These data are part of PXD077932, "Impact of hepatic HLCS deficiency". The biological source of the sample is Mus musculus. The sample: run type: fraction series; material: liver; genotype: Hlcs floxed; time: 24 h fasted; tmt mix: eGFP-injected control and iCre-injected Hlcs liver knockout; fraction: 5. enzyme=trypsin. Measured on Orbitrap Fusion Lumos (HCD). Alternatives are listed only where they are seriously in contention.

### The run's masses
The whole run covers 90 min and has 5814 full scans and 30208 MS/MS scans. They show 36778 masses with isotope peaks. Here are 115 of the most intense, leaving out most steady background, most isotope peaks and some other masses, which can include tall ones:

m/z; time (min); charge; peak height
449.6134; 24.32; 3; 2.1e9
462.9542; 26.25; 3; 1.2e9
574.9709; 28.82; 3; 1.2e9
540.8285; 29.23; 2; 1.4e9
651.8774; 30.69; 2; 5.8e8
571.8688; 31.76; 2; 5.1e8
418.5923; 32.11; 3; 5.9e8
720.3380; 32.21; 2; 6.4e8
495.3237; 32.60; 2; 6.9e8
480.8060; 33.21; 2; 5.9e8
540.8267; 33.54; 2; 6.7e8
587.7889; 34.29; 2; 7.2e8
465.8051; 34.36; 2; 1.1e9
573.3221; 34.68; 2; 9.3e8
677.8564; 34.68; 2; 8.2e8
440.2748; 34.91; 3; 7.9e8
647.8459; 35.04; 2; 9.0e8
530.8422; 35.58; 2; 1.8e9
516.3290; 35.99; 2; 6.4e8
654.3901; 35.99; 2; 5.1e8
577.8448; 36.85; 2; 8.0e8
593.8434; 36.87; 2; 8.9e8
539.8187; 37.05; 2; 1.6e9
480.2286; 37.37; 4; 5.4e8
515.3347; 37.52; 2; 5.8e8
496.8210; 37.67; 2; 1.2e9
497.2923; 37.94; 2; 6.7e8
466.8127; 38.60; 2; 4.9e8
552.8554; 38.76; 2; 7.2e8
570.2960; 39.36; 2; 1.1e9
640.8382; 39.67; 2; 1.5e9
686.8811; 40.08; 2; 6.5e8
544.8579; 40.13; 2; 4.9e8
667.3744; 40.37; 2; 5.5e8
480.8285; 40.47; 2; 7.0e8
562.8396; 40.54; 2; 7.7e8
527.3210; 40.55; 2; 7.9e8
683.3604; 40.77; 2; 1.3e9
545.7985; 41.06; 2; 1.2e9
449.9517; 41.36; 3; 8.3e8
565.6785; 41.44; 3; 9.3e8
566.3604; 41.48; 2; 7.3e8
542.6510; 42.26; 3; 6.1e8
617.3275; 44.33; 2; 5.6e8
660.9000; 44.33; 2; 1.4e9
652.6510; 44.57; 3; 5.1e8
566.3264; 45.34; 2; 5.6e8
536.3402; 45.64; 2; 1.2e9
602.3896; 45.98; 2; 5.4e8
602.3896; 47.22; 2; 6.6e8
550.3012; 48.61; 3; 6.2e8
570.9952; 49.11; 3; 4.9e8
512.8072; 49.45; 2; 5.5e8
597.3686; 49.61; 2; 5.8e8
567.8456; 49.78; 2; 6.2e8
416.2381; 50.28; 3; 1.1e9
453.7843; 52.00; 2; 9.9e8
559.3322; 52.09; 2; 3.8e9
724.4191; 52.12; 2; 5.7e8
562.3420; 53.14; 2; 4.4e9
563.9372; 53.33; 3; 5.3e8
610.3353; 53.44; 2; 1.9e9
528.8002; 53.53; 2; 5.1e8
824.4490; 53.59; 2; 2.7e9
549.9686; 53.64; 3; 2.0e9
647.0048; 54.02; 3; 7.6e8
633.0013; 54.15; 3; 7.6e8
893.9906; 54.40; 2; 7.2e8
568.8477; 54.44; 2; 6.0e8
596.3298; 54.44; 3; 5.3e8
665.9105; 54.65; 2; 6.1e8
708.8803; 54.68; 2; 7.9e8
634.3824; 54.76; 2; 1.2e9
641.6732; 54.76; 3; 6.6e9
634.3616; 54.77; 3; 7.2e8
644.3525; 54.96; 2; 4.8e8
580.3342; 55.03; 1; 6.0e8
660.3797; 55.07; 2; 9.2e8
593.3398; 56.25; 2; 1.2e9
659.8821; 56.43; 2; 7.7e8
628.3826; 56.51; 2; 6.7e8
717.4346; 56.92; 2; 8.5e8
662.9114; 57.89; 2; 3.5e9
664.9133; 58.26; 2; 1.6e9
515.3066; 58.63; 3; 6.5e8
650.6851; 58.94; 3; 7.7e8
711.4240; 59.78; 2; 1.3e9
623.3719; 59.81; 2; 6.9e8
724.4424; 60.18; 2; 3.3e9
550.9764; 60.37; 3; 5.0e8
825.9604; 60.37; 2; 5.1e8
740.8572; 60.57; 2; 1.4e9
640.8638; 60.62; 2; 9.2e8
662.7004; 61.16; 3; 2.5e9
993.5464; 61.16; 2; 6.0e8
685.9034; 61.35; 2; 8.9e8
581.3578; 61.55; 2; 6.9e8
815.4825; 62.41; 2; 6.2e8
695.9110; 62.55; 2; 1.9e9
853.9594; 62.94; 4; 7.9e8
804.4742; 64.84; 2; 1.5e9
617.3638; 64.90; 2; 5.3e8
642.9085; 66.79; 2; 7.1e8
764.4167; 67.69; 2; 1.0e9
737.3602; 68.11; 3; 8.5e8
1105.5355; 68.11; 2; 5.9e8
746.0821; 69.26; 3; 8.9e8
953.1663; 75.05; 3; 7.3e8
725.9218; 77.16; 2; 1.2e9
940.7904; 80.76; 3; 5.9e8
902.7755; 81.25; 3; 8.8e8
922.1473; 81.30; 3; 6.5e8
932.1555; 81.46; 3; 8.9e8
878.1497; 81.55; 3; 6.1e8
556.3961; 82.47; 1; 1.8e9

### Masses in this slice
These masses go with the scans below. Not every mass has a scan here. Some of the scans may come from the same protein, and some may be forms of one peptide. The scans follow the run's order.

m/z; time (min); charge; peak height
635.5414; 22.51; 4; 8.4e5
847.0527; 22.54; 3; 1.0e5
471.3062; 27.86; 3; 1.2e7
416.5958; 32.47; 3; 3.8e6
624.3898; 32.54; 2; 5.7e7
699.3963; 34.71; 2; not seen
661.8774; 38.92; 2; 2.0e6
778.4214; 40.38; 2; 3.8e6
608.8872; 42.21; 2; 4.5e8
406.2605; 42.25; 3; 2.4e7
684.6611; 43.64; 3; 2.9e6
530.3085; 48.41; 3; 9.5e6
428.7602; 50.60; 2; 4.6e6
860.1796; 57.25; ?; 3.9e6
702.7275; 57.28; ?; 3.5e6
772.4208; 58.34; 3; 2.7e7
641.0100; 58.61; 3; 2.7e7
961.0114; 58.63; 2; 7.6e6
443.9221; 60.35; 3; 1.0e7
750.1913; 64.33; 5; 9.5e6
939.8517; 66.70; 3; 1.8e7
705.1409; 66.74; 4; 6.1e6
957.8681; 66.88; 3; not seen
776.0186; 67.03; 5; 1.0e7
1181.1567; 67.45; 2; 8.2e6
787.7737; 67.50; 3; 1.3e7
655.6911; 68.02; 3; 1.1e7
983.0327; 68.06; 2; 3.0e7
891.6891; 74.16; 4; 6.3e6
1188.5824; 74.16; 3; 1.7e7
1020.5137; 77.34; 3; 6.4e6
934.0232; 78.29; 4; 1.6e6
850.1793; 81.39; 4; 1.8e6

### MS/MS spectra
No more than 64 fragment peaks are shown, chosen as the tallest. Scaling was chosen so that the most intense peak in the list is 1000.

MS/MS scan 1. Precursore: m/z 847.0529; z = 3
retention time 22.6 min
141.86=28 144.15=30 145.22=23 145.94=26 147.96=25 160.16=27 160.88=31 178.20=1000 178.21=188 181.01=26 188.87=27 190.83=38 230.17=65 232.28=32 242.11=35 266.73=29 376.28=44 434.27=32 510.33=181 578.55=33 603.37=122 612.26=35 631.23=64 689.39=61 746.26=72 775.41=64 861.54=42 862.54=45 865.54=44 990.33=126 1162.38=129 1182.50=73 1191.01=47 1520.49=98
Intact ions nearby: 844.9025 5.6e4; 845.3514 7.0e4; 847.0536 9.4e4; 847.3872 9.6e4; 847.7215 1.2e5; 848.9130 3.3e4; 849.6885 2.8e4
Best candidate: ERDDDDEDGDGDADGATGK(tmt)K(tmt) [probable, 90%]
From: Methionine aminopeptidase 2 (Metap2, O08663)
Peak assignments:
230.17,whole tag
376.28,y1
510.33,y6^2
603.37,y8^2
631.23,b5
689.39,y10^2
746.26,b6
775.41,y12^2
990.33,b8
1162.38,b10
1520.49,b14

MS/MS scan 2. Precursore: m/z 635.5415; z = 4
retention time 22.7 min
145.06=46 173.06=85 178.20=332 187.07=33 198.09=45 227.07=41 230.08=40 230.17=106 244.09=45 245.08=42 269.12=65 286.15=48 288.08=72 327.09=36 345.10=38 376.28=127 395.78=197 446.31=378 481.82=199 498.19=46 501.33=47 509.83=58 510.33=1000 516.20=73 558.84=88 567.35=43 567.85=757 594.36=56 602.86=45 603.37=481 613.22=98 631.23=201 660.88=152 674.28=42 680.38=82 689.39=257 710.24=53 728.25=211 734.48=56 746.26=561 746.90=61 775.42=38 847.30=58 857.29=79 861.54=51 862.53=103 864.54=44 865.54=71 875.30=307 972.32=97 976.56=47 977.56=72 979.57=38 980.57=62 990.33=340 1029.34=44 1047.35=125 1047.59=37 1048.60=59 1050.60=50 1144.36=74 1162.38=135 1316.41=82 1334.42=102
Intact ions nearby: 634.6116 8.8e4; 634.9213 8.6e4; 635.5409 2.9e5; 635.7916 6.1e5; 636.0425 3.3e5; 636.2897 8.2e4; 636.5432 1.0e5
The same neutral mass as scan 1, in a different charge state and at about the same time. The peaks in common include scan 1's b6, b8, b10, y1, y6^2, y8^2, y10^2 and y12^2.
Best candidate: ERDDDDEDGDGDADGATGK(tmt)K(tmt) [confident, 99%]
From: Methionine aminopeptidase 2 (Metap2, O08663)
Peak assignments:
145.06,internal DG-CO
173.06,internal DG
187.07,internal DA
227.07,internal DE-H2O
230.08,internal GDG
230.17,whole tag
244.09,internal GDA
245.08,internal DE
269.12,b2-NH3
286.15,b2
288.08,internal DGD
345.10,internal DGDG
376.28,y1
395.78,y3^2
446.31,y4^2
481.82,y5^2
498.19,b4-H2O
501.33,y6-H2O^2
510.33,y6^2
516.20,b4
558.84,y7-H2O^2
567.85,y7^2
594.36,y8-H2O^2
603.37,y8^2
613.22,b5-H2O
631.23,b5
660.88,y9^2
680.38,y10-H2O^2
689.39,y10^2
728.25,b6-H2O
746.26,b6
746.90,y11^2
775.42,y12^2
847.30,a7
857.29,b7-H2O
875.30,b7
972.32,b8-H2O
990.33,b8
1029.34,b9-H2O
1047.35,b9
1144.36,b10-H2O
1162.38,b10
1316.41,b12-H2O
1334.42,b12

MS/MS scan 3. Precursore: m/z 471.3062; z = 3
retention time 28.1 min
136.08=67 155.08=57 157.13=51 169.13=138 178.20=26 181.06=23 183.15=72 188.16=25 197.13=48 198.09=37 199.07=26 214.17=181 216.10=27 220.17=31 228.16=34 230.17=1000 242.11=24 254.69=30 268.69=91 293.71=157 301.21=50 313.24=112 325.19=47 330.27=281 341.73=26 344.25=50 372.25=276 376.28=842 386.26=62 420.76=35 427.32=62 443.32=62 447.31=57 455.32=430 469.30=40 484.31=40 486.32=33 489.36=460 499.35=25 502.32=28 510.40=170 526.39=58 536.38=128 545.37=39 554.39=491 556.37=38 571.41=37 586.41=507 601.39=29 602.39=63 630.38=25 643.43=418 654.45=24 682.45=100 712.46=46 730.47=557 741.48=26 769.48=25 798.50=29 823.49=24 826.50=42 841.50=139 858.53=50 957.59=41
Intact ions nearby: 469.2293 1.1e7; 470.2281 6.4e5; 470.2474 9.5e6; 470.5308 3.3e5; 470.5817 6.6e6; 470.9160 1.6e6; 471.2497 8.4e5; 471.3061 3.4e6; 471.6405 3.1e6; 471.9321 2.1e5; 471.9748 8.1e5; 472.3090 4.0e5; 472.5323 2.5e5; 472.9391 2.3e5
Best candidate: K(tmt)PVQSGPLK(tmt) [probable, 95%]
From: MICOS complex subunit Mic60 (Immt, Q8CAQ8)
Peak assignments:
155.08,internal GP
169.13,internal PV-CO
197.13,internal PV
198.09,internal QS-H2O
216.10,internal QS
228.16,b2^2
230.17,whole tag
242.11,internal SGP
268.69,b3-H2O^2
293.71,y3^2
325.19,internal PVQ
330.27,a1
341.73,b4^2
376.28,y1
420.76,y6-H2O^2
427.32,a2
455.32,b2
489.36,y2
526.39,a3
536.38,b3-H2O
554.39,b3
586.41,y3
643.43,y4
654.45,a4
682.45,b4
712.46,y5-H2O
730.47,y5
741.48,a5
769.48,b5
798.50,a6
826.50,b6
841.50,y6-NH3
858.53,y6
957.59,y7

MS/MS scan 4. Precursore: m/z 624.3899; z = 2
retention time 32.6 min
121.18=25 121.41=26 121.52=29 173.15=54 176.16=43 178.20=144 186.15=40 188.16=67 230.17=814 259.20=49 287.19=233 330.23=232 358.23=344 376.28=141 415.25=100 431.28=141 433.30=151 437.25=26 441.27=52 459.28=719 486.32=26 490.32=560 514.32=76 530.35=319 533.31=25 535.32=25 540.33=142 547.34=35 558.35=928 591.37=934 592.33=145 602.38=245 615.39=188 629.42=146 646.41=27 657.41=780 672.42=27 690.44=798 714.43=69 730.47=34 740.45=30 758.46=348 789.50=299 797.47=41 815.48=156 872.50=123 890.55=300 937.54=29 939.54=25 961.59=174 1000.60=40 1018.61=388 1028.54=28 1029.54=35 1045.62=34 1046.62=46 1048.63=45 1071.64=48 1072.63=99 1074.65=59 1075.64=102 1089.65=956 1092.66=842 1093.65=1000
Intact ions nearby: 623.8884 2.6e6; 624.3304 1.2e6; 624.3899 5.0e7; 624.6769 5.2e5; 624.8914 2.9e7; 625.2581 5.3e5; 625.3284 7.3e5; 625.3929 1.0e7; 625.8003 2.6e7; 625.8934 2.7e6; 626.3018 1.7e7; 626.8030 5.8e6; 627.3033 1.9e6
Best candidate: (tmt)-GATVVTGGK(tmt) [confident, 99%]
From: Succinate-semialdehyde dehydrogenase, mitochondrial (Aldh5a1, Q8BWF0)
Peak assignments:
230.17,whole tag
259.20,a1
287.19,b1
330.23,a2
358.23,b2
376.28,y1
431.28,a3
433.30,y2
441.27,b3-H2O
459.28,b3
490.32,y3
530.35,a4
540.33,b4-H2O
558.35,b4
591.37,y4
615.39,prec-H2O^2
629.42,a5
657.41,b5
672.42,y5-H2O
690.44,y5
730.47,a6
740.45,b6-H2O
758.46,b6
789.50,y6
797.47,b7-H2O
815.48,b7
872.50,b8
890.55,y7
961.59,y8

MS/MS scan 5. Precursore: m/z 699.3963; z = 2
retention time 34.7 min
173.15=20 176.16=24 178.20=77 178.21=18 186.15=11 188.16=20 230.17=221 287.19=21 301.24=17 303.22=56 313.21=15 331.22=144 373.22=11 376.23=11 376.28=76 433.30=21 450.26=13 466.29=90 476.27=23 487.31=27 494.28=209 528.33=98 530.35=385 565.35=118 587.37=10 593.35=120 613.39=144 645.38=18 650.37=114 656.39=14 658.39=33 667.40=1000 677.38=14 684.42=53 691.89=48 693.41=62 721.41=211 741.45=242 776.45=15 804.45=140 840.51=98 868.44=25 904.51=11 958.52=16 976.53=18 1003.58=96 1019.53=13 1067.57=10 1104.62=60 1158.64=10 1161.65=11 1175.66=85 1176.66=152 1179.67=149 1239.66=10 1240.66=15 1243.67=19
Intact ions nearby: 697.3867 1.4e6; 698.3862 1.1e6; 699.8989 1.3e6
Best candidate: (tmt)-TYVGAM(ox)PGK(tmt) [confident, 99%]
From: Lon protease homolog, mitochondrial (Lonp1, Q8CGK3)
Peak assignments:
230.17,whole tag
303.22,a1
331.22,b1
376.28,y1
433.30,y2
466.29,a2
476.27,b2-H2O
494.28,b2
530.35,y3
565.35,a3
593.35,b3
613.39,y4-CH4SO
650.37,b4
667.40,prec-CH4SO^2
677.38,y4
684.42,y5-CH4SO
693.41,a5
721.41,b5
741.45,y6-CH4SO
804.45,b6-CH4SO
840.51,y7-CH4SO
868.44,b6
904.51,y7
958.52,b8-CH4SO
1003.58,y8-CH4SO
1067.57,y8

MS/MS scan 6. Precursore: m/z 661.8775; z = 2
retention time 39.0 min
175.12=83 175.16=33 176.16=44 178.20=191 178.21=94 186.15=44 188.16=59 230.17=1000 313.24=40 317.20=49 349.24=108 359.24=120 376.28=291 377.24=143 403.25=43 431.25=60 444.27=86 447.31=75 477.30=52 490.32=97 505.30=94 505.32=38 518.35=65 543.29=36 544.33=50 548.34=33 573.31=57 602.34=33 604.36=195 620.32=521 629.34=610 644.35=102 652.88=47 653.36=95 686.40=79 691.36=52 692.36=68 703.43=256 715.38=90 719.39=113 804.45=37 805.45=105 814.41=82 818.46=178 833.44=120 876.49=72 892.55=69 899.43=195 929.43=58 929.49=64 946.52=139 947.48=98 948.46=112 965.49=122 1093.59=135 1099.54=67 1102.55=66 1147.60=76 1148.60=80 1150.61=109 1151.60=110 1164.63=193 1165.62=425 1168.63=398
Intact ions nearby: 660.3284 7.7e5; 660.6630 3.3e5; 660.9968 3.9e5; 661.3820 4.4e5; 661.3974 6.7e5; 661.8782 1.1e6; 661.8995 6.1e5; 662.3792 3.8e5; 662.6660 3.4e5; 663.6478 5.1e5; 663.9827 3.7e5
Best candidate: (tmt)-FQDVNNK(tmt) [confident, 99%]
From: Monocarboxylate transporter 10 (Slc16a10, Q3U9N9)
Peak assignments:
230.17,whole tag
349.24,a1
376.28,y1
377.24,b1
477.30,a2
490.32,y2
505.30,b2
604.36,y3
620.32,b3
652.88,prec-H2O^2
653.36,prec-NH3^2
686.40,y4-NH3
703.43,y4
719.39,b4
818.46,y5
833.44,b5
929.49,y6-NH3
946.52,y6
947.48,b6
Probable co-eluting peptide: (tmt)-GGSPYIAAK(tmt), charge 2, m/z 661.40; its peaks: b3 431.25, y2 447.31, y3 518.35, b5 691.36, b6 804.45

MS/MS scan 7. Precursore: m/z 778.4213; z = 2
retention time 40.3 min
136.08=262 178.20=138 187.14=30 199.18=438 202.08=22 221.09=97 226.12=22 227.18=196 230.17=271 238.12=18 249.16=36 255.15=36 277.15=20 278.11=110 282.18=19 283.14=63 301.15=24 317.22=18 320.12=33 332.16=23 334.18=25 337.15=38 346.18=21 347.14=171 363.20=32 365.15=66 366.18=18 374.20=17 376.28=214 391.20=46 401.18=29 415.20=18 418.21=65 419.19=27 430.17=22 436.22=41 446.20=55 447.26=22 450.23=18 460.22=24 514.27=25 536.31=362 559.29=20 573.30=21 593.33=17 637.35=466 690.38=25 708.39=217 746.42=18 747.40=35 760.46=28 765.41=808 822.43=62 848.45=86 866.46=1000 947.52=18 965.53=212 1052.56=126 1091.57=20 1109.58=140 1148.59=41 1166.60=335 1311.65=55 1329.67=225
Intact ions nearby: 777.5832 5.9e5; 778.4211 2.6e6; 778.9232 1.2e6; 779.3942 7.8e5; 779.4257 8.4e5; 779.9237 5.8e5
Best candidate: IIYGGSVTGATC(cam)K(tmt) [confident, 99%]
From: Triosephosphate isomerase (Tpi1, P17751)
Peak assignments:
136.08,Y immonium
199.18,a2
202.08,internal GGS
221.09,internal YG
227.18,b2
230.17,whole tag
249.16,internal IY-CO
277.15,internal IY
278.11,internal YGG
301.15,internal GGSV
334.18,internal IYG
365.15,internal YGGS
376.28,y1
391.20,internal IYGG
447.26,b4
536.31,y2
573.30,b6-H2O
637.35,y3
690.38,b7
708.39,y4
747.40,y5-H2O
765.41,y5
848.45,b9
866.46,y6
947.52,y7-H2O
965.53,y7
1052.56,y8
1091.57,y9-H2O
1109.58,y9
1148.59,y10-H2O
1166.60,y10
1311.65,y11-H2O
1329.67,y11

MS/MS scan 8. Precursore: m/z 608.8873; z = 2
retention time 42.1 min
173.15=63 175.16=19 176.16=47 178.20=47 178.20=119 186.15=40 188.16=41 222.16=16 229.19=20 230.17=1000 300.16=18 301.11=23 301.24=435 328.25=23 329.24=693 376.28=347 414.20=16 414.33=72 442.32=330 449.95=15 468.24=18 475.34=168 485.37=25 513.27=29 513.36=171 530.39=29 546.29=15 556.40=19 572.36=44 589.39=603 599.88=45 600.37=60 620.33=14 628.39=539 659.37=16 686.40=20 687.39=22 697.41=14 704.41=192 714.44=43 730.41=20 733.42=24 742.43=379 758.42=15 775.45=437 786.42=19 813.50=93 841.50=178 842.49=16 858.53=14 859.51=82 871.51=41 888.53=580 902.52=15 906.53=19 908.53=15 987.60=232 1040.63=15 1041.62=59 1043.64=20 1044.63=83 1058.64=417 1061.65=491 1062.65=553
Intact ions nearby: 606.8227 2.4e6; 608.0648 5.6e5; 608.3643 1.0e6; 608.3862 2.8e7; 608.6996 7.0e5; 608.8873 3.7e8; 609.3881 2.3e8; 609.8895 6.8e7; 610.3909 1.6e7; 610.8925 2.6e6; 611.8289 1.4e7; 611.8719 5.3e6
Best candidate: (tmt)-VIADNVK(tmt) [confident, 99%]
From: Triosephosphate isomerase (Tpi1, P17751)
Peak assignments:
230.17,whole tag
300.16,internal IAD
301.11,internal ADN
301.24,a1
329.24,b1
376.28,y1
414.20,internal IADN
414.33,a2
442.32,b2
475.34,y2
485.37,a3
513.36,b3
572.36,y3-NH3
589.39,y3
599.88,prec-H2O^2
600.37,prec-NH3^2
628.39,b4
686.40,y4-H2O
687.39,y4-NH3
704.41,y4
714.44,a5
742.43,b5
758.42,y5-NH3
775.45,y5
813.50,a6
841.50,b6
871.51,y6-NH3
888.53,y6

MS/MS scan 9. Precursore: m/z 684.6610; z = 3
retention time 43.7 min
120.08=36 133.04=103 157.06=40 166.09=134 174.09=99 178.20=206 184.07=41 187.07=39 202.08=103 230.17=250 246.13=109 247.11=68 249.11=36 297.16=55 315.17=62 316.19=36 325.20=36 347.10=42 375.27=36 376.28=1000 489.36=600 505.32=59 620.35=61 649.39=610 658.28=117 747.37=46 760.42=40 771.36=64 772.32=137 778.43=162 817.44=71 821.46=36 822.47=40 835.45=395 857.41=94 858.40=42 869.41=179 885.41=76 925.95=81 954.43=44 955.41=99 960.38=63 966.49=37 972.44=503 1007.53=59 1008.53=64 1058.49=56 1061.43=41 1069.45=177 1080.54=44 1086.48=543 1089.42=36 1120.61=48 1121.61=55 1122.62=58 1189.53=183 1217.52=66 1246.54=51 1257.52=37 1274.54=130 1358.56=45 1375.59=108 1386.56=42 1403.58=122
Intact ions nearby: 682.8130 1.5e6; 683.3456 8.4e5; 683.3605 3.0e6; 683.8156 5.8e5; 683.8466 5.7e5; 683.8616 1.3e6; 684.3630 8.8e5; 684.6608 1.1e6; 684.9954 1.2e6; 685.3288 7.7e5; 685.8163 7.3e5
Best candidate: NSLGVRDDDNMGEC(cam)LK(tmt) [confident, 99%]
From: Immunity-related GTPase family M protein 1 (Irgm1, Q60766)
Peak assignments:
133.04,C(cam) immonium
174.09,a2
184.07,b2-H2O
187.07,internal GE
202.08,b2
230.17,whole tag
297.16,b3-H2O
315.17,b3
325.20,y3^2
347.10,internal GEC(cam)
376.28,y1
489.36,y2
649.39,y3
760.42,y4-H2O
778.43,y4
817.44,y5-H2O
835.45,y5
857.41,b8
869.41,y13^2
925.95,y14^2
954.43,b9-H2O
955.41,b9-NH3
966.49,y6
972.44,b9
1058.49,a10
1069.45,b10-NH3
1080.54,y7
1086.48,b10
1189.53,a11
1217.52,b11
1246.54,a12
1257.52,b12-NH3
1274.54,b12
1375.59,a13
1386.56,b13-NH3
1403.58,b13

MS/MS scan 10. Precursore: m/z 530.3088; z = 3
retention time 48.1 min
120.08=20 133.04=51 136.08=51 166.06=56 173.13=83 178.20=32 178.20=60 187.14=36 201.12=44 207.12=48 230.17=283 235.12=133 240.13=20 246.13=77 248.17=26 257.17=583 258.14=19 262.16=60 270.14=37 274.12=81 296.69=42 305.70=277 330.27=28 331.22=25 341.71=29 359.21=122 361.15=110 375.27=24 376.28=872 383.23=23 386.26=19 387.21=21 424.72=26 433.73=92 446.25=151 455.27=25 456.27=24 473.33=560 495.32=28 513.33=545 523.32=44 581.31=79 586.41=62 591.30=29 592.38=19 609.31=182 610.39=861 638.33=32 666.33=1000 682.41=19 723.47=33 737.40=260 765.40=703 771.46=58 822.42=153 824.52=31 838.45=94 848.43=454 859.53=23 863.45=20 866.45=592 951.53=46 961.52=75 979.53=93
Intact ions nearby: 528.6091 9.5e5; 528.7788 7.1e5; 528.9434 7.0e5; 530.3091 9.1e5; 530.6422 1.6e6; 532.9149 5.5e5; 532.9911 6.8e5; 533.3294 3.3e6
Best candidate: (tmt)-ESYGVTLPHK(tmt) [confident, 99%]
From: OCIA domain-containing protein 1 (Ociad1, Q9CRD0)
Peak assignments:
136.08,Y immonium
173.13,internal VT-CO
201.12,internal VT
207.12,internal PH-CO
230.17,whole tag
235.12,internal PH
240.13,internal GVT-H2O
257.17,y2^2
258.14,internal GVT
305.70,y3^2
331.22,a1
359.21,b1
376.28,y1
446.25,b2
495.32,y2-H2O
513.33,y2
581.31,a3
591.30,b3-H2O
592.38,y3-H2O
609.31,b3
610.39,y3
638.33,a4
666.33,b4
723.47,y4
737.40,a5
765.40,b5
824.52,y5
838.45,a6
848.43,b6-H2O
866.45,b6
951.53,a7
961.52,b7-H2O
979.53,b7

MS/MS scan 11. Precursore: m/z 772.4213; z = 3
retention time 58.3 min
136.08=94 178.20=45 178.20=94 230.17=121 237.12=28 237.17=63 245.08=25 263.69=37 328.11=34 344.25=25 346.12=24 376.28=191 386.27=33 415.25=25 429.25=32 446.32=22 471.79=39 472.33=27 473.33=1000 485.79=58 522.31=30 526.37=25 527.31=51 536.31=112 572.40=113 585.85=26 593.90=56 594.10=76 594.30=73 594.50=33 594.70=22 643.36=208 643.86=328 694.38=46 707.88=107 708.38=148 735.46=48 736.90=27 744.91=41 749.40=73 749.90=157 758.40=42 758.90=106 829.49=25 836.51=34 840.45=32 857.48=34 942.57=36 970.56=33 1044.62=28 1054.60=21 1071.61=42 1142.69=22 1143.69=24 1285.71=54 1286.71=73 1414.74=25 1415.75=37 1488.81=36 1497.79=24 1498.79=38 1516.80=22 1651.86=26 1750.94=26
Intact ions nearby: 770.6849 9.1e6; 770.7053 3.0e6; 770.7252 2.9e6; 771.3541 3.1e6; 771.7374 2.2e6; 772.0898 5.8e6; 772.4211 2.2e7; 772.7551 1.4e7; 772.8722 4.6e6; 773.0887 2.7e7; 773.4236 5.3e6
Best candidate: not identified

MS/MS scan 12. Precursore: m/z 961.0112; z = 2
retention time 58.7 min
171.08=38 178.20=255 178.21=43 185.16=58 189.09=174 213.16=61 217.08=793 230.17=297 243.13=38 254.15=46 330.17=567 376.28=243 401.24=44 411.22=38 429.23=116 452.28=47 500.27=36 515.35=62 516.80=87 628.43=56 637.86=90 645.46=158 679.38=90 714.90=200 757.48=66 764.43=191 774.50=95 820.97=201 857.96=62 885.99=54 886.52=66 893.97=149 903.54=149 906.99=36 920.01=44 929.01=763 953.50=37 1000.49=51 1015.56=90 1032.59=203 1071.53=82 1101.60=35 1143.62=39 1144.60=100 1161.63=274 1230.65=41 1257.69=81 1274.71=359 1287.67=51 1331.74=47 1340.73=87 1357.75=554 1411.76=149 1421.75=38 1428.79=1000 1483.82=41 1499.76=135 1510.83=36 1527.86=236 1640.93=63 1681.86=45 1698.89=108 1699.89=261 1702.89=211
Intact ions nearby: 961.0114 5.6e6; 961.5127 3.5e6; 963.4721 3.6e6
Best candidate: SELVAM(ox)LEEEELRK(tmt) [confident, 99%]
From: ADP-ribosylation factor-like protein 1 (Arl1, P61211)
Peak assignments:
189.09,a2
217.08,b2
230.17,whole tag
330.17,b3
376.28,y1
401.24,a4
411.22,b4-H2O
429.23,b4
500.27,b5
515.35,y2-NH3
628.43,y3-NH3
637.86,y8^2
645.46,y3
757.48,y4-NH3
774.50,y4
886.52,y5-NH3
903.54,y5
929.01,prec-CH4SO^2
1015.56,y6-NH3
1032.59,y6
1143.62,y7-H2O
1144.60,y7-NH3
1161.63,y7
1257.69,y8-NH3
1274.71,y8
1357.75,y9-CH4SO
1421.75,y9
1428.79,y10-CH4SO
1527.86,y11-CH4SO
1640.93,y12-CH4SO

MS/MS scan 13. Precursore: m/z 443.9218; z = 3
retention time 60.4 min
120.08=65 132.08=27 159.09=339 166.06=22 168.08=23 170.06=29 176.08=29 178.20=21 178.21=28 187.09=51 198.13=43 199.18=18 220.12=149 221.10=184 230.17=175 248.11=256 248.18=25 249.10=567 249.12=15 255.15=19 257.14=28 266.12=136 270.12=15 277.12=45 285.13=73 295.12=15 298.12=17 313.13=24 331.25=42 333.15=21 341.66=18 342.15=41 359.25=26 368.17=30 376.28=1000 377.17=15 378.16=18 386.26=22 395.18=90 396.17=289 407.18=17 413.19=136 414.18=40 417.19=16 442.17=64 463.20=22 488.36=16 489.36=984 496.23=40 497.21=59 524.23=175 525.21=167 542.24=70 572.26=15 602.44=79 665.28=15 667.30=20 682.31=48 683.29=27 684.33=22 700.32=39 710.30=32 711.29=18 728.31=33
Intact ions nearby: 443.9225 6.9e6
Best candidate: QHFEWLLK(tmt) [confident, 99%]
From: Prolyl endopeptidase (Prep, Q9QUR6)
Peak assignments:
120.08,F immonium
159.09,W immonium
230.17,whole tag
248.11,b2-H2O
249.10,b2-NH3
249.12,internal FE-CO
257.14,internal HF-CO
266.12,b2
277.12,internal FE
285.13,internal HF
359.25,y1-NH3
376.28,y1
395.18,b3-H2O
396.17,b3-NH3
413.19,b3
414.18,internal HFE
463.20,internal FEW
489.36,y2
524.23,b4-H2O
525.21,b4-NH3
542.24,b4
602.44,y3
700.32,a5
710.30,b5-H2O
711.29,b5-NH3
728.31,b5

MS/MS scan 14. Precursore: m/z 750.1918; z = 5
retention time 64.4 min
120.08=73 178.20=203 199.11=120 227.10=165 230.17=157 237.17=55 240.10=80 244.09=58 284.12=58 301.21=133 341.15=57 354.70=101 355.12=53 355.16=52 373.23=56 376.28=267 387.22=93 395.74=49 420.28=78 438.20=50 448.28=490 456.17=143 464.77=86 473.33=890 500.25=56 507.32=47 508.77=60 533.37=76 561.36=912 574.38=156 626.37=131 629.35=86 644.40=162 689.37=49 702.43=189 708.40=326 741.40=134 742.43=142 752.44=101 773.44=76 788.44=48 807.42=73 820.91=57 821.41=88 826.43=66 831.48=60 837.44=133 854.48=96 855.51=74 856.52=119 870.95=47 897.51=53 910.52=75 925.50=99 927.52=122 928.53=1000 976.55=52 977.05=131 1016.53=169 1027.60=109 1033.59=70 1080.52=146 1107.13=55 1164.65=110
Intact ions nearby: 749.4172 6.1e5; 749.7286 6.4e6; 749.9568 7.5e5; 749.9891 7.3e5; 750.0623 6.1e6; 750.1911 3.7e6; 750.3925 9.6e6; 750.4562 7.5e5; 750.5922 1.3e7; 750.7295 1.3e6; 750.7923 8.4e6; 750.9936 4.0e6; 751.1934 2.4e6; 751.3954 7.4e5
Best candidate: (tmt)-AFLM(ox)EQDPENDFLVTSHIHLHVPEGATPK(tmt) [confident, 99%]
From: Lon protease homolog, mitochondrial (Lonp1, Q8CGK3)
Peak assignments:
120.08,F immonium
199.11,internal TP
227.10,internal PE
230.17,whole tag
237.17,y2^2
244.09,internal QD
284.12,internal PEG
301.21,b1
341.15,internal QDP
355.16,internal PEGA
376.28,y1
420.28,a2
448.28,b2
456.17,internal DPEN
464.77,y7^2
473.33,y2
533.37,a3
561.36,b3
574.38,y3
644.40,b4-CH4SO
702.43,y5
708.40,b4
773.44,b5-CH4SO
831.48,y6
837.44,b5
910.52,y7-H2O
928.53,y7
976.55,y16^2
1016.53,b7-CH4SO
1027.60,y8
1080.52,b7
1164.65,y9

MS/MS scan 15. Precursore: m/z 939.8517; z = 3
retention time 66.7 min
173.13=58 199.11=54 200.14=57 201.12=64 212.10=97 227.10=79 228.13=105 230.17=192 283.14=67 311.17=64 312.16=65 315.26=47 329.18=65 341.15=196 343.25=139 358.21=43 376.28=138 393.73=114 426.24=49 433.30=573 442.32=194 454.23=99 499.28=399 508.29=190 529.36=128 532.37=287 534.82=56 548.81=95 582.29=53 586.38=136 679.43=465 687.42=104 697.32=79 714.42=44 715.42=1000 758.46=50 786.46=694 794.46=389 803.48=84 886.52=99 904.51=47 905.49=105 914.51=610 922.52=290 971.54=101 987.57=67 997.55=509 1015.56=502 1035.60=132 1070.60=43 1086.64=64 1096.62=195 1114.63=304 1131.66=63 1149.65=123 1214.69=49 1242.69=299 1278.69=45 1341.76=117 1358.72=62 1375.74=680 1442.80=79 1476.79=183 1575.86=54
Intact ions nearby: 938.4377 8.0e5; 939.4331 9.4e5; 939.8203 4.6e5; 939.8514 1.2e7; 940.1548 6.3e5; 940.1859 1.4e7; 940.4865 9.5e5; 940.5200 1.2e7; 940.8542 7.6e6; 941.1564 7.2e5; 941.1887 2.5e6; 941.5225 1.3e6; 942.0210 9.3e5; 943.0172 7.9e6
Best candidate: (tmt)-IVSGEAQTVQVTPENLQDFVGK(tmt) [confident, 99%]
From: Lon protease homolog, mitochondrial (Lonp1, Q8CGK3)
Peak assignments:
173.13,internal TV-CO
199.11,internal TP
200.14,internal VQ-CO
201.12,internal TV
227.10,internal PE
228.13,internal VQ
230.17,whole tag
311.17,internal QTV-H2O
315.26,a1
329.18,internal QTV
341.15,internal PEN
343.25,b1
376.28,y1
426.24,internal QVTP
433.30,y2
442.32,b2
454.23,internal PENL
529.36,b3
532.37,y3
582.29,internal PENLQ
586.38,b4
679.43,y4
687.42,a5
697.32,internal PENLQD
715.42,b5
758.46,a6
786.46,b6
794.46,y5
886.52,a7
904.51,y6-H2O
905.49,y6-NH3
914.51,b7
922.52,y6
987.57,a8
997.55,b8-H2O
1015.56,b8
1035.60,y7
1086.64,a9
1096.62,b9-H2O
1114.63,b9
1149.65,y8
1214.69,a10
1242.69,b10
1278.69,y9
1341.76,b11
1358.72,y10-NH3
1375.74,y10
1442.80,b12
1476.79,y11
1575.86,y12

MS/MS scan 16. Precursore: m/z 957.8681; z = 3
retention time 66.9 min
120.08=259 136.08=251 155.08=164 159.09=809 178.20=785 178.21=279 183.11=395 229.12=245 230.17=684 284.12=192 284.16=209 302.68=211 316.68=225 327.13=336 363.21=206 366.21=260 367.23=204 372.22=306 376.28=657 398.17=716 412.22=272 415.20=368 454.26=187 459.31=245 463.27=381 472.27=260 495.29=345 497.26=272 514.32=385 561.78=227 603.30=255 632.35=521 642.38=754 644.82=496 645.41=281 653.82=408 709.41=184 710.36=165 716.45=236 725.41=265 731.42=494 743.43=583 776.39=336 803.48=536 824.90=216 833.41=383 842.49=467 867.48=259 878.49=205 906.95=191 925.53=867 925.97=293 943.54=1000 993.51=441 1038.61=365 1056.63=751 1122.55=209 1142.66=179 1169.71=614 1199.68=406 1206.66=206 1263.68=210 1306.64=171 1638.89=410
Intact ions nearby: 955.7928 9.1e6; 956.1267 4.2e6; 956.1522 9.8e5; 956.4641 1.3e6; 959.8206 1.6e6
Best candidate: (tmt)-AGGVQTVTLIPGDGIGPEISASVM(ox)K(tmt) [confident, 99%]
From: Isocitrate dehydrogenase [NAD] subunit alpha, mitochondrial (Idh3a, Q9D6R2)
Peak assignments:
230.17,whole tag
284.12,internal GPE
327.13,internal PGDG
376.28,y1
459.31,y2-CH4SO
514.32,b4
632.35,y10^2
642.38,b5
645.41,y4-CH4SO
709.41,y4
716.45,y5-CH4SO
725.41,b6-H2O
743.43,b6
803.48,y6-CH4SO
842.49,b7
867.48,y6
925.53,b8-H2O
943.54,b8
1038.61,b9-H2O
1056.63,b9
1142.66,y9-CH4SO
1169.71,b10
1199.68,y10-CH4SO
1206.66,y9
1263.68,y10
1638.89,y15-CH4SO

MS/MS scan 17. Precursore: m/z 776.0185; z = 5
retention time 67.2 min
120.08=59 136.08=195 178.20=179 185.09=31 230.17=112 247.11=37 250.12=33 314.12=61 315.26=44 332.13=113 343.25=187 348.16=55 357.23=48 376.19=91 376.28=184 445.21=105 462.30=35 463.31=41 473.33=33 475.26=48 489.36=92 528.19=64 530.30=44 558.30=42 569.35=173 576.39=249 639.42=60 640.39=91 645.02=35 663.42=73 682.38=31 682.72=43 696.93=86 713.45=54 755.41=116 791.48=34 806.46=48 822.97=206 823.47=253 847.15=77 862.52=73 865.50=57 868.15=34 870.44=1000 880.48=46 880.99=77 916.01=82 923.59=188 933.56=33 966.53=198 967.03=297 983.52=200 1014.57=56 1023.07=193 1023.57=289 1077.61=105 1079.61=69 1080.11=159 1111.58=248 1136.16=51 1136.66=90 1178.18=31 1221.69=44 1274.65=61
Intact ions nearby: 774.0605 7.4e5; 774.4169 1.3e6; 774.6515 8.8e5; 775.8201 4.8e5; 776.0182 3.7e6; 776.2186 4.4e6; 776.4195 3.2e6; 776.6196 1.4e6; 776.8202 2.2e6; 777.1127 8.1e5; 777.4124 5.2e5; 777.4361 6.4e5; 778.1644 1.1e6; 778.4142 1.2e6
Best candidate: (tmt)-LPEADDIQYPSM(ox)LLLTADHDDRVVPLHSLK(tmt) [confident, 99%]
From: Prolyl endopeptidase (Prep, Q9QUR6)
Peak assignments:
136.08,Y immonium
185.09,internal PS
230.17,whole tag
314.12,internal PSM(ox)-H2O
315.26,a1
332.13,internal PSM(ox)
343.25,b1
348.16,internal YPS
357.23,y4^2
376.28,y1
445.21,internal PSM(ox)L
462.30,y6^2
489.36,y2
528.19,internal PEADD
558.30,internal PSM(ox)LL
569.35,b3
576.39,y3
639.42,y9^2
640.39,b4
682.38,y16^3
682.72,y16^3 M+1
696.93,y10^2
713.45,y4
755.41,b5
822.97,y12^2
823.47,y12^2 M+1
868.15,y21^3
870.44,b6
880.48,y13^2
880.99,y13^2 M+1
916.01,y14^2
923.59,y6
966.53,y15^2
967.03,y15^2 M+1
983.52,b7
1023.07,y16^2
1023.57,y16^2 M+1
1079.61,y17^2
1080.11,y17^2 M+1
1111.58,b8
1136.16,y18^2
1136.66,y18^2 M+1
1274.65,b9

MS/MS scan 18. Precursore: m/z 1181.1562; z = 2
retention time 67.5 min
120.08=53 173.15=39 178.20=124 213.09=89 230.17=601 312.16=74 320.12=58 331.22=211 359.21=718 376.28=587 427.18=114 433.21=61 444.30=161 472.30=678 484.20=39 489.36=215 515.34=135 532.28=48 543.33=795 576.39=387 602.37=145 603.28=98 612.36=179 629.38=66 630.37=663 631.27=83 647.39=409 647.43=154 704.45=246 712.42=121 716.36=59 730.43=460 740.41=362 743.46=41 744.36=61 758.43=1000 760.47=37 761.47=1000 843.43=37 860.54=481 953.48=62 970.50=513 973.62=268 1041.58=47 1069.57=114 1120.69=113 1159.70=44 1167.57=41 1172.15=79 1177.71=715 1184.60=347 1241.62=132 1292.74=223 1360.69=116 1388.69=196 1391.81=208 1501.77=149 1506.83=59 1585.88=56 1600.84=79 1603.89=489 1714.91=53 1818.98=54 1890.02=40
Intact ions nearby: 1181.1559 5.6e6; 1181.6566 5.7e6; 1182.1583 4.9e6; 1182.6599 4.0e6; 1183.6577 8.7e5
Best candidate: (tmt)-ELASQPDVDGFLVGGASLK(tmt) [confident, 99%]
From: Triosephosphate isomerase (Tpi1, P17751)
Peak assignments:
120.08,F immonium
213.09,internal PD
230.17,whole tag
312.16,internal PDV
320.12,internal DGF
331.22,a1
359.21,b1
376.28,y1
427.18,internal PDVD
433.21,internal DGFL
444.30,a2
472.30,b2
484.20,internal PDVDG
489.36,y2
515.34,a3
543.33,b3
576.39,y3
602.37,a4
612.36,b4-H2O
630.37,b4
631.27,internal PDVDGF
647.43,y4
704.45,y5
730.43,a5
740.41,b5-H2O
743.46,y6-H2O
758.43,b5
761.47,y6
860.54,y7
953.48,b7-NH3
970.50,b7
973.62,y8
1041.58,a8
1069.57,b8
1120.69,y9
1159.70,y10-H2O
1167.57,b9-NH3
1172.15,prec-H2O^2
1177.71,y10
1184.60,b9
1241.62,b10
1292.74,y11
1360.69,a11
1388.69,b11
1391.81,y12
1501.77,b12
1506.83,y13
1585.88,y14-H2O
1600.84,b13
1603.89,y14
1818.98,y16
1890.02,y17

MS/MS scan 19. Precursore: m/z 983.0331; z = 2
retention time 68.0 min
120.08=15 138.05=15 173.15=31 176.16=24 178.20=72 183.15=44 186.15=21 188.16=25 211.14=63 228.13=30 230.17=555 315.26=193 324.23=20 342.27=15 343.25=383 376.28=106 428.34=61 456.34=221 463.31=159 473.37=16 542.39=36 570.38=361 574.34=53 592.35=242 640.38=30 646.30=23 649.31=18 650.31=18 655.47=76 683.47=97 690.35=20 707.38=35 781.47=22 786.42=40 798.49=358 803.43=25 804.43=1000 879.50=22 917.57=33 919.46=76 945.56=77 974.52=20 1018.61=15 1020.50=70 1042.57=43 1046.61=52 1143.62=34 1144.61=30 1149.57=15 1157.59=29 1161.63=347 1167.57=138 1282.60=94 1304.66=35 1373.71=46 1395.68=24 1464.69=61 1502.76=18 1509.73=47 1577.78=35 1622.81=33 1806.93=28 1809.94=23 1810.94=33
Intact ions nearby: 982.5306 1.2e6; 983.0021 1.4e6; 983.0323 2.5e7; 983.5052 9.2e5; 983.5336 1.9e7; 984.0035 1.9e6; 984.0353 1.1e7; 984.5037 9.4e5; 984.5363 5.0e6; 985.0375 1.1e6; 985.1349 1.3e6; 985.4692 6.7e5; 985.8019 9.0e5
Best candidate: (tmt)-LINIDFTDPDESK(tmt) [confident, 99%]
From: Prolyl endopeptidase (Prep, Q9QUR6)
Peak assignments:
120.08,F immonium
228.13,internal IN
230.17,whole tag
315.26,a1
343.25,b1
376.28,y1
428.34,a2
456.34,b2
463.31,y2
542.39,a3
570.38,b3
574.34,y3-H2O
592.35,y3
655.47,a4
683.47,b4
690.35,y4-NH3
707.38,y4
781.47,b5-NH3
786.42,y5-H2O
798.49,b5
804.43,y5
917.57,a6
919.46,y6
945.56,b6
974.52,prec-NH3^2
1018.61,a7
1020.50,y7
1046.61,b7
1143.62,b8-H2O
1144.61,b8-NH3
1149.57,y8-H2O
1161.63,b8
1167.57,y8
1282.60,y9
1373.71,b10
1395.68,y10
1502.76,b11
1509.73,y11
1622.81,y12

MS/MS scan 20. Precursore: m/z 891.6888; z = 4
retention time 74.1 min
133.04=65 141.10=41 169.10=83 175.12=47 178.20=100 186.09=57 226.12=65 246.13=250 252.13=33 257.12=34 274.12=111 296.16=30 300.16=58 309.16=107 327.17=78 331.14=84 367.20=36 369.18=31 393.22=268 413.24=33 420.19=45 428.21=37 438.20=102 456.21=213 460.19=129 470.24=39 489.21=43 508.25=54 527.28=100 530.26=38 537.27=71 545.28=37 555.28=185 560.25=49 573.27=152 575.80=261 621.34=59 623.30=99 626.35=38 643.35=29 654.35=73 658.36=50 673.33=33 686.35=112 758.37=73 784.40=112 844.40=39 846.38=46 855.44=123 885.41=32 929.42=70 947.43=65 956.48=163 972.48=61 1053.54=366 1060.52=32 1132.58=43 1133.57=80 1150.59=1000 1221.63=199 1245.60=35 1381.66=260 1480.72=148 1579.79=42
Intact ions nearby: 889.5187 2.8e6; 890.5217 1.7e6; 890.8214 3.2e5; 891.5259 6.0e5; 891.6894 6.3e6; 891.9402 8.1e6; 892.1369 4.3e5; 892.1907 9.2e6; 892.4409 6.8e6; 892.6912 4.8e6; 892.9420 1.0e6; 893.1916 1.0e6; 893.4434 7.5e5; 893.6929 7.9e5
Best candidate: C(cam)LGELIC(cam)TLNAANVPAGTEVVC(cam)APPTAYIDFAR [confident, 99%]
From: Triosephosphate isomerase (Tpi1, P17751)
Peak assignments:
133.04,a1
141.10,internal PA-CO
169.10,internal PA
175.12,y1
186.09,internal NA
226.12,internal PAG
246.13,a2
257.12,internal NAA
274.12,b2
296.16,internal PPT
300.16,internal LGE
327.17,internal PAGT
331.14,b3
367.20,internal APPT
393.22,y3
413.24,internal LGEL
456.21,internal PAGTE
460.19,b4
489.21,internal C(cam)TLN
508.25,y4
530.26,internal PPTAY
545.28,a5
555.28,internal PAGTEV
573.27,b5
575.80,y10^2
621.34,y5
643.35,internal PPTAYI
658.36,a6
686.35,b6
784.40,y6
846.38,b7
855.44,y7
929.42,b8-H2O
947.43,b8
956.48,y8
1053.54,y9
1060.52,b9
1132.58,y10-H2O
1133.57,y10-NH3
1150.59,y10
1221.63,y11
1245.60,b11
1381.66,y12
1480.72,y13
1579.79,y14

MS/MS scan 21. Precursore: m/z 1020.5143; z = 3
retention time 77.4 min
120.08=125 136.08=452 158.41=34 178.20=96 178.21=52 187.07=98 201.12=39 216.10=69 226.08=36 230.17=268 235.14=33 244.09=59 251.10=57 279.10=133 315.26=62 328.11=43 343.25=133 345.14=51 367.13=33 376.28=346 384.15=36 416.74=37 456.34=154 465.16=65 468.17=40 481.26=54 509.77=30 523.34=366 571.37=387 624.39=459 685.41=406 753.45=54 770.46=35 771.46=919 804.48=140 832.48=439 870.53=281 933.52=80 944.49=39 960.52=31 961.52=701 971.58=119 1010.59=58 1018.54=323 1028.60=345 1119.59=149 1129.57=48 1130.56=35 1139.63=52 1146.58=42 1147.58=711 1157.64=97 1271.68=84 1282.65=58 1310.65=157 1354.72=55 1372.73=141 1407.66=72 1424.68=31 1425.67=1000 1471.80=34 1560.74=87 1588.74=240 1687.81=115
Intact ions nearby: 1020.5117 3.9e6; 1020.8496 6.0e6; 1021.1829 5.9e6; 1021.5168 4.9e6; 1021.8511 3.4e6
Best candidate: (tmt)-LIDNFEGEYDYVTNEGTVFTFK(tmt) [confident, 99%]
From: Prolyl endopeptidase (Prep, Q9QUR6)
Peak assignments:
120.08,F immonium
136.08,Y immonium
187.07,internal EG
201.12,internal VT
216.10,internal TN
226.08,internal NE-H2O
230.17,whole tag
244.09,internal NE
251.10,internal YD-CO
279.10,internal YD
315.26,a1
343.25,b1
345.14,internal TNE
376.28,y1
456.34,b2
465.16,internal GEYD
523.34,y2
571.37,b3
624.39,y3
685.41,b4
753.45,y4-H2O
771.46,y4
804.48,a5
832.48,b5
870.53,y5
933.52,a6
944.49,b6-NH3
961.52,b6
971.58,y6
1010.59,y7-H2O
1018.54,b7
1028.60,y7
1119.59,a8
1129.57,b8-H2O
1130.56,b8-NH3
1139.63,y8-H2O
1147.58,b8
1157.64,y8
1271.68,y9
1282.65,a9
1310.65,b9
1354.72,y10-H2O
1372.73,y10
1407.66,b10-H2O
1425.67,b10
1471.80,y11
1560.74,a11
1588.74,b11
1687.81,b12

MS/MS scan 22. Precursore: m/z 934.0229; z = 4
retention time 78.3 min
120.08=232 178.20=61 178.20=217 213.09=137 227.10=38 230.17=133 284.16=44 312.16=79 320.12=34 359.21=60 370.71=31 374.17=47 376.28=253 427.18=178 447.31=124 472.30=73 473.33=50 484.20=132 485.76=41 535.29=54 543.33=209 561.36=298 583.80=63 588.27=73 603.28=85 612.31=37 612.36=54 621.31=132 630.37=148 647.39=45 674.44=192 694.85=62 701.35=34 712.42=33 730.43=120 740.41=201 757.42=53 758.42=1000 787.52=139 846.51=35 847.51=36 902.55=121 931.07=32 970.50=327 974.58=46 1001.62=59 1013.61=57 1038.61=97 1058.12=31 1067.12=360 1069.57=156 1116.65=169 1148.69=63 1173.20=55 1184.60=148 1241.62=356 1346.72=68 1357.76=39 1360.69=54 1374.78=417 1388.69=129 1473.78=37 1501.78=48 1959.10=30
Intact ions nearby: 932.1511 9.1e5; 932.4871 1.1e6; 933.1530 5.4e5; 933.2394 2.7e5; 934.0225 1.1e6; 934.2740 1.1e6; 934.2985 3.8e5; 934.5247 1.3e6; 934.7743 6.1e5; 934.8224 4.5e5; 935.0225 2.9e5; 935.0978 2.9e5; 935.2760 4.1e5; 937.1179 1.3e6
Best candidate: unidentified

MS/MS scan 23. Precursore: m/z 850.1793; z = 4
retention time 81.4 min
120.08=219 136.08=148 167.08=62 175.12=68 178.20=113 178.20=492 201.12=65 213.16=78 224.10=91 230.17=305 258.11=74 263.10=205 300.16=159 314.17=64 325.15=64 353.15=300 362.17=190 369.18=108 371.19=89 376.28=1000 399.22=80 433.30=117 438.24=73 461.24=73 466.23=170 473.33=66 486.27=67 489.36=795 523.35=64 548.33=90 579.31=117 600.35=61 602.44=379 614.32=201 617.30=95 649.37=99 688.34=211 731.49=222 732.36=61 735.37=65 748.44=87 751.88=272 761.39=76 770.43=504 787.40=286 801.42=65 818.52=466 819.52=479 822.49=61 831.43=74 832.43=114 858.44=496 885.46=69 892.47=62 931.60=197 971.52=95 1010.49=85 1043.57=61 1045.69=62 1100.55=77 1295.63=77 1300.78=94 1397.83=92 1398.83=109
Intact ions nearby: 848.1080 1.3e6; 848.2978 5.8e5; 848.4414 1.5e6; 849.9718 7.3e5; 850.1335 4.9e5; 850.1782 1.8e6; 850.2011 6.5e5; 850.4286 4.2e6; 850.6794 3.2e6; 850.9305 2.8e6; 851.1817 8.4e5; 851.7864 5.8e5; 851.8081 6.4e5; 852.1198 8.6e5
Best candidate: (tmt)-EEEAVAIANAAEVGLAGYFYSQDPAQIWR [probable, 90%]
From: Succinate-semialdehyde dehydrogenase, mitochondrial (Aldh5a1, Q8BWF0)
Peak assignments:
120.08,F immonium
136.08,Y immonium
175.12,y1
230.17,whole tag
300.16,internal EAV
371.19,internal EAVA
399.22,internal EVGL
617.30,b3
688.34,b4
770.43,y6
787.40,b5
858.44,b6
885.46,y7
971.52,b7
1100.55,y9

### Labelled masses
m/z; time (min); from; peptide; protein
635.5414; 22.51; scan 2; ERDDDDEDGDGDADGATGK(tmt)K(tmt); Metap2
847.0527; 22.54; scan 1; ERDDDDEDGDGDADGATGK(tmt)K(tmt); Metap2
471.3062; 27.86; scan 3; K(tmt)PVQSGPLK(tmt); Immt
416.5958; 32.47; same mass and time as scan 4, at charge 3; (tmt)-GATVVTGGK(tmt); Aldh5a1
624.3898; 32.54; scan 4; (tmt)-GATVVTGGK(tmt); Aldh5a1
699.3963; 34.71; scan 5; (tmt)-TYVGAM(ox)PGK(tmt); Lonp1
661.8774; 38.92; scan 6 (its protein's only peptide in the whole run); (tmt)-FQDVNNK(tmt); Slc16a10 (rests on one peptide)
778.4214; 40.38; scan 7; IIYGGSVTGATC(cam)K(tmt); Tpi1
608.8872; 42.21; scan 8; (tmt)-VIADNVK(tmt); Tpi1
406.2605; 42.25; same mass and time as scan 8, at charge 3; (tmt)-VIADNVK(tmt); Tpi1
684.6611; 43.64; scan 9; NSLGVRDDDNMGEC(cam)LK(tmt); Irgm1
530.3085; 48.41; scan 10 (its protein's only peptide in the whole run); (tmt)-ESYGVTLPHK(tmt); Ociad1 (rests on one peptide)
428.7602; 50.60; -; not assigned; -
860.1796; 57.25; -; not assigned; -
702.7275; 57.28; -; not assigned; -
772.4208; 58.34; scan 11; not assigned; -
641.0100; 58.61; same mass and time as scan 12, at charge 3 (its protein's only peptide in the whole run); SELVAM(ox)LEEEELRK(tmt); Arl1 (rests on one peptide)
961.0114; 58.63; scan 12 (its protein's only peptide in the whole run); SELVAM(ox)LEEEELRK(tmt); Arl1 (rests on one peptide)
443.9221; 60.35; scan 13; QHFEWLLK(tmt); Prep
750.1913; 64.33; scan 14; (tmt)-AFLM(ox)EQDPENDFLVTSHIHLHVPEGATPK(tmt); Lonp1
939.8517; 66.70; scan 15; (tmt)-IVSGEAQTVQVTPENLQDFVGK(tmt); Lonp1
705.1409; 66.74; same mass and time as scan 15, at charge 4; (tmt)-IVSGEAQTVQVTPENLQDFVGK(tmt); Lonp1
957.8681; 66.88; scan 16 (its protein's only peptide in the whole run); (tmt)-AGGVQTVTLIPGDGIGPEISASVM(ox)K(tmt); Idh3a (rests on one peptide)
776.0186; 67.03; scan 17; (tmt)-LPEADDIQYPSM(ox)LLLTADHDDRVVPLHSLK(tmt); Prep
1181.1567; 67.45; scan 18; (tmt)-ELASQPDVDGFLVGGASLK(tmt); Tpi1
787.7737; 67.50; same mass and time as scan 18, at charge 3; (tmt)-ELASQPDVDGFLVGGASLK(tmt); Tpi1
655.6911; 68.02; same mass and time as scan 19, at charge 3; (tmt)-LINIDFTDPDESK(tmt); Prep
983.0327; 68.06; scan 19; (tmt)-LINIDFTDPDESK(tmt); Prep
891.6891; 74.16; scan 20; C(cam)LGELIC(cam)TLNAANVPAGTEVVC(cam)APPTAYIDFAR; Tpi1
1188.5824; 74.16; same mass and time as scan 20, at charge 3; C(cam)LGELIC(cam)TLNAANVPAGTEVVC(cam)APPTAYIDFAR; Tpi1
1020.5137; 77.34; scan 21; (tmt)-LIDNFEGEYDYVTNEGTVFTFK(tmt); Prep
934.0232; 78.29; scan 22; not assigned; -
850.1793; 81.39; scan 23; (tmt)-EEEAVAIANAAEVGLAGYFYSQDPAQIWR; Aldh5a1

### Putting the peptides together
- Scans 4 and 23: 2 peptides of Succinate-semialdehyde dehydrogenase, mitochondrial (Aldh5a1, Q8BWF0). These scans cover residues 391-399 and 440-468 of its 523 residues.
- Scans 5, 14 and 15: 3 peptides of Lon protease homolog, mitochondrial (Lonp1, Q8CGK3). These scans cover residues 553-561, 716-737 and 812-840 of its 949 residues.
- Scans 7, 8, 18 and 20: 4 peptides of Triosephosphate isomerase (Tpi1, P17751). These scans cover residues 21-53, 150-156 and 207-238 of its 249 residues.
- Scans 13, 17, 19 and 21: 4 peptides of Prolyl endopeptidase (Prep, Q9QUR6). These scans cover residues 282-303, 313-325, 606-613 and 622-651 of its 710 residues.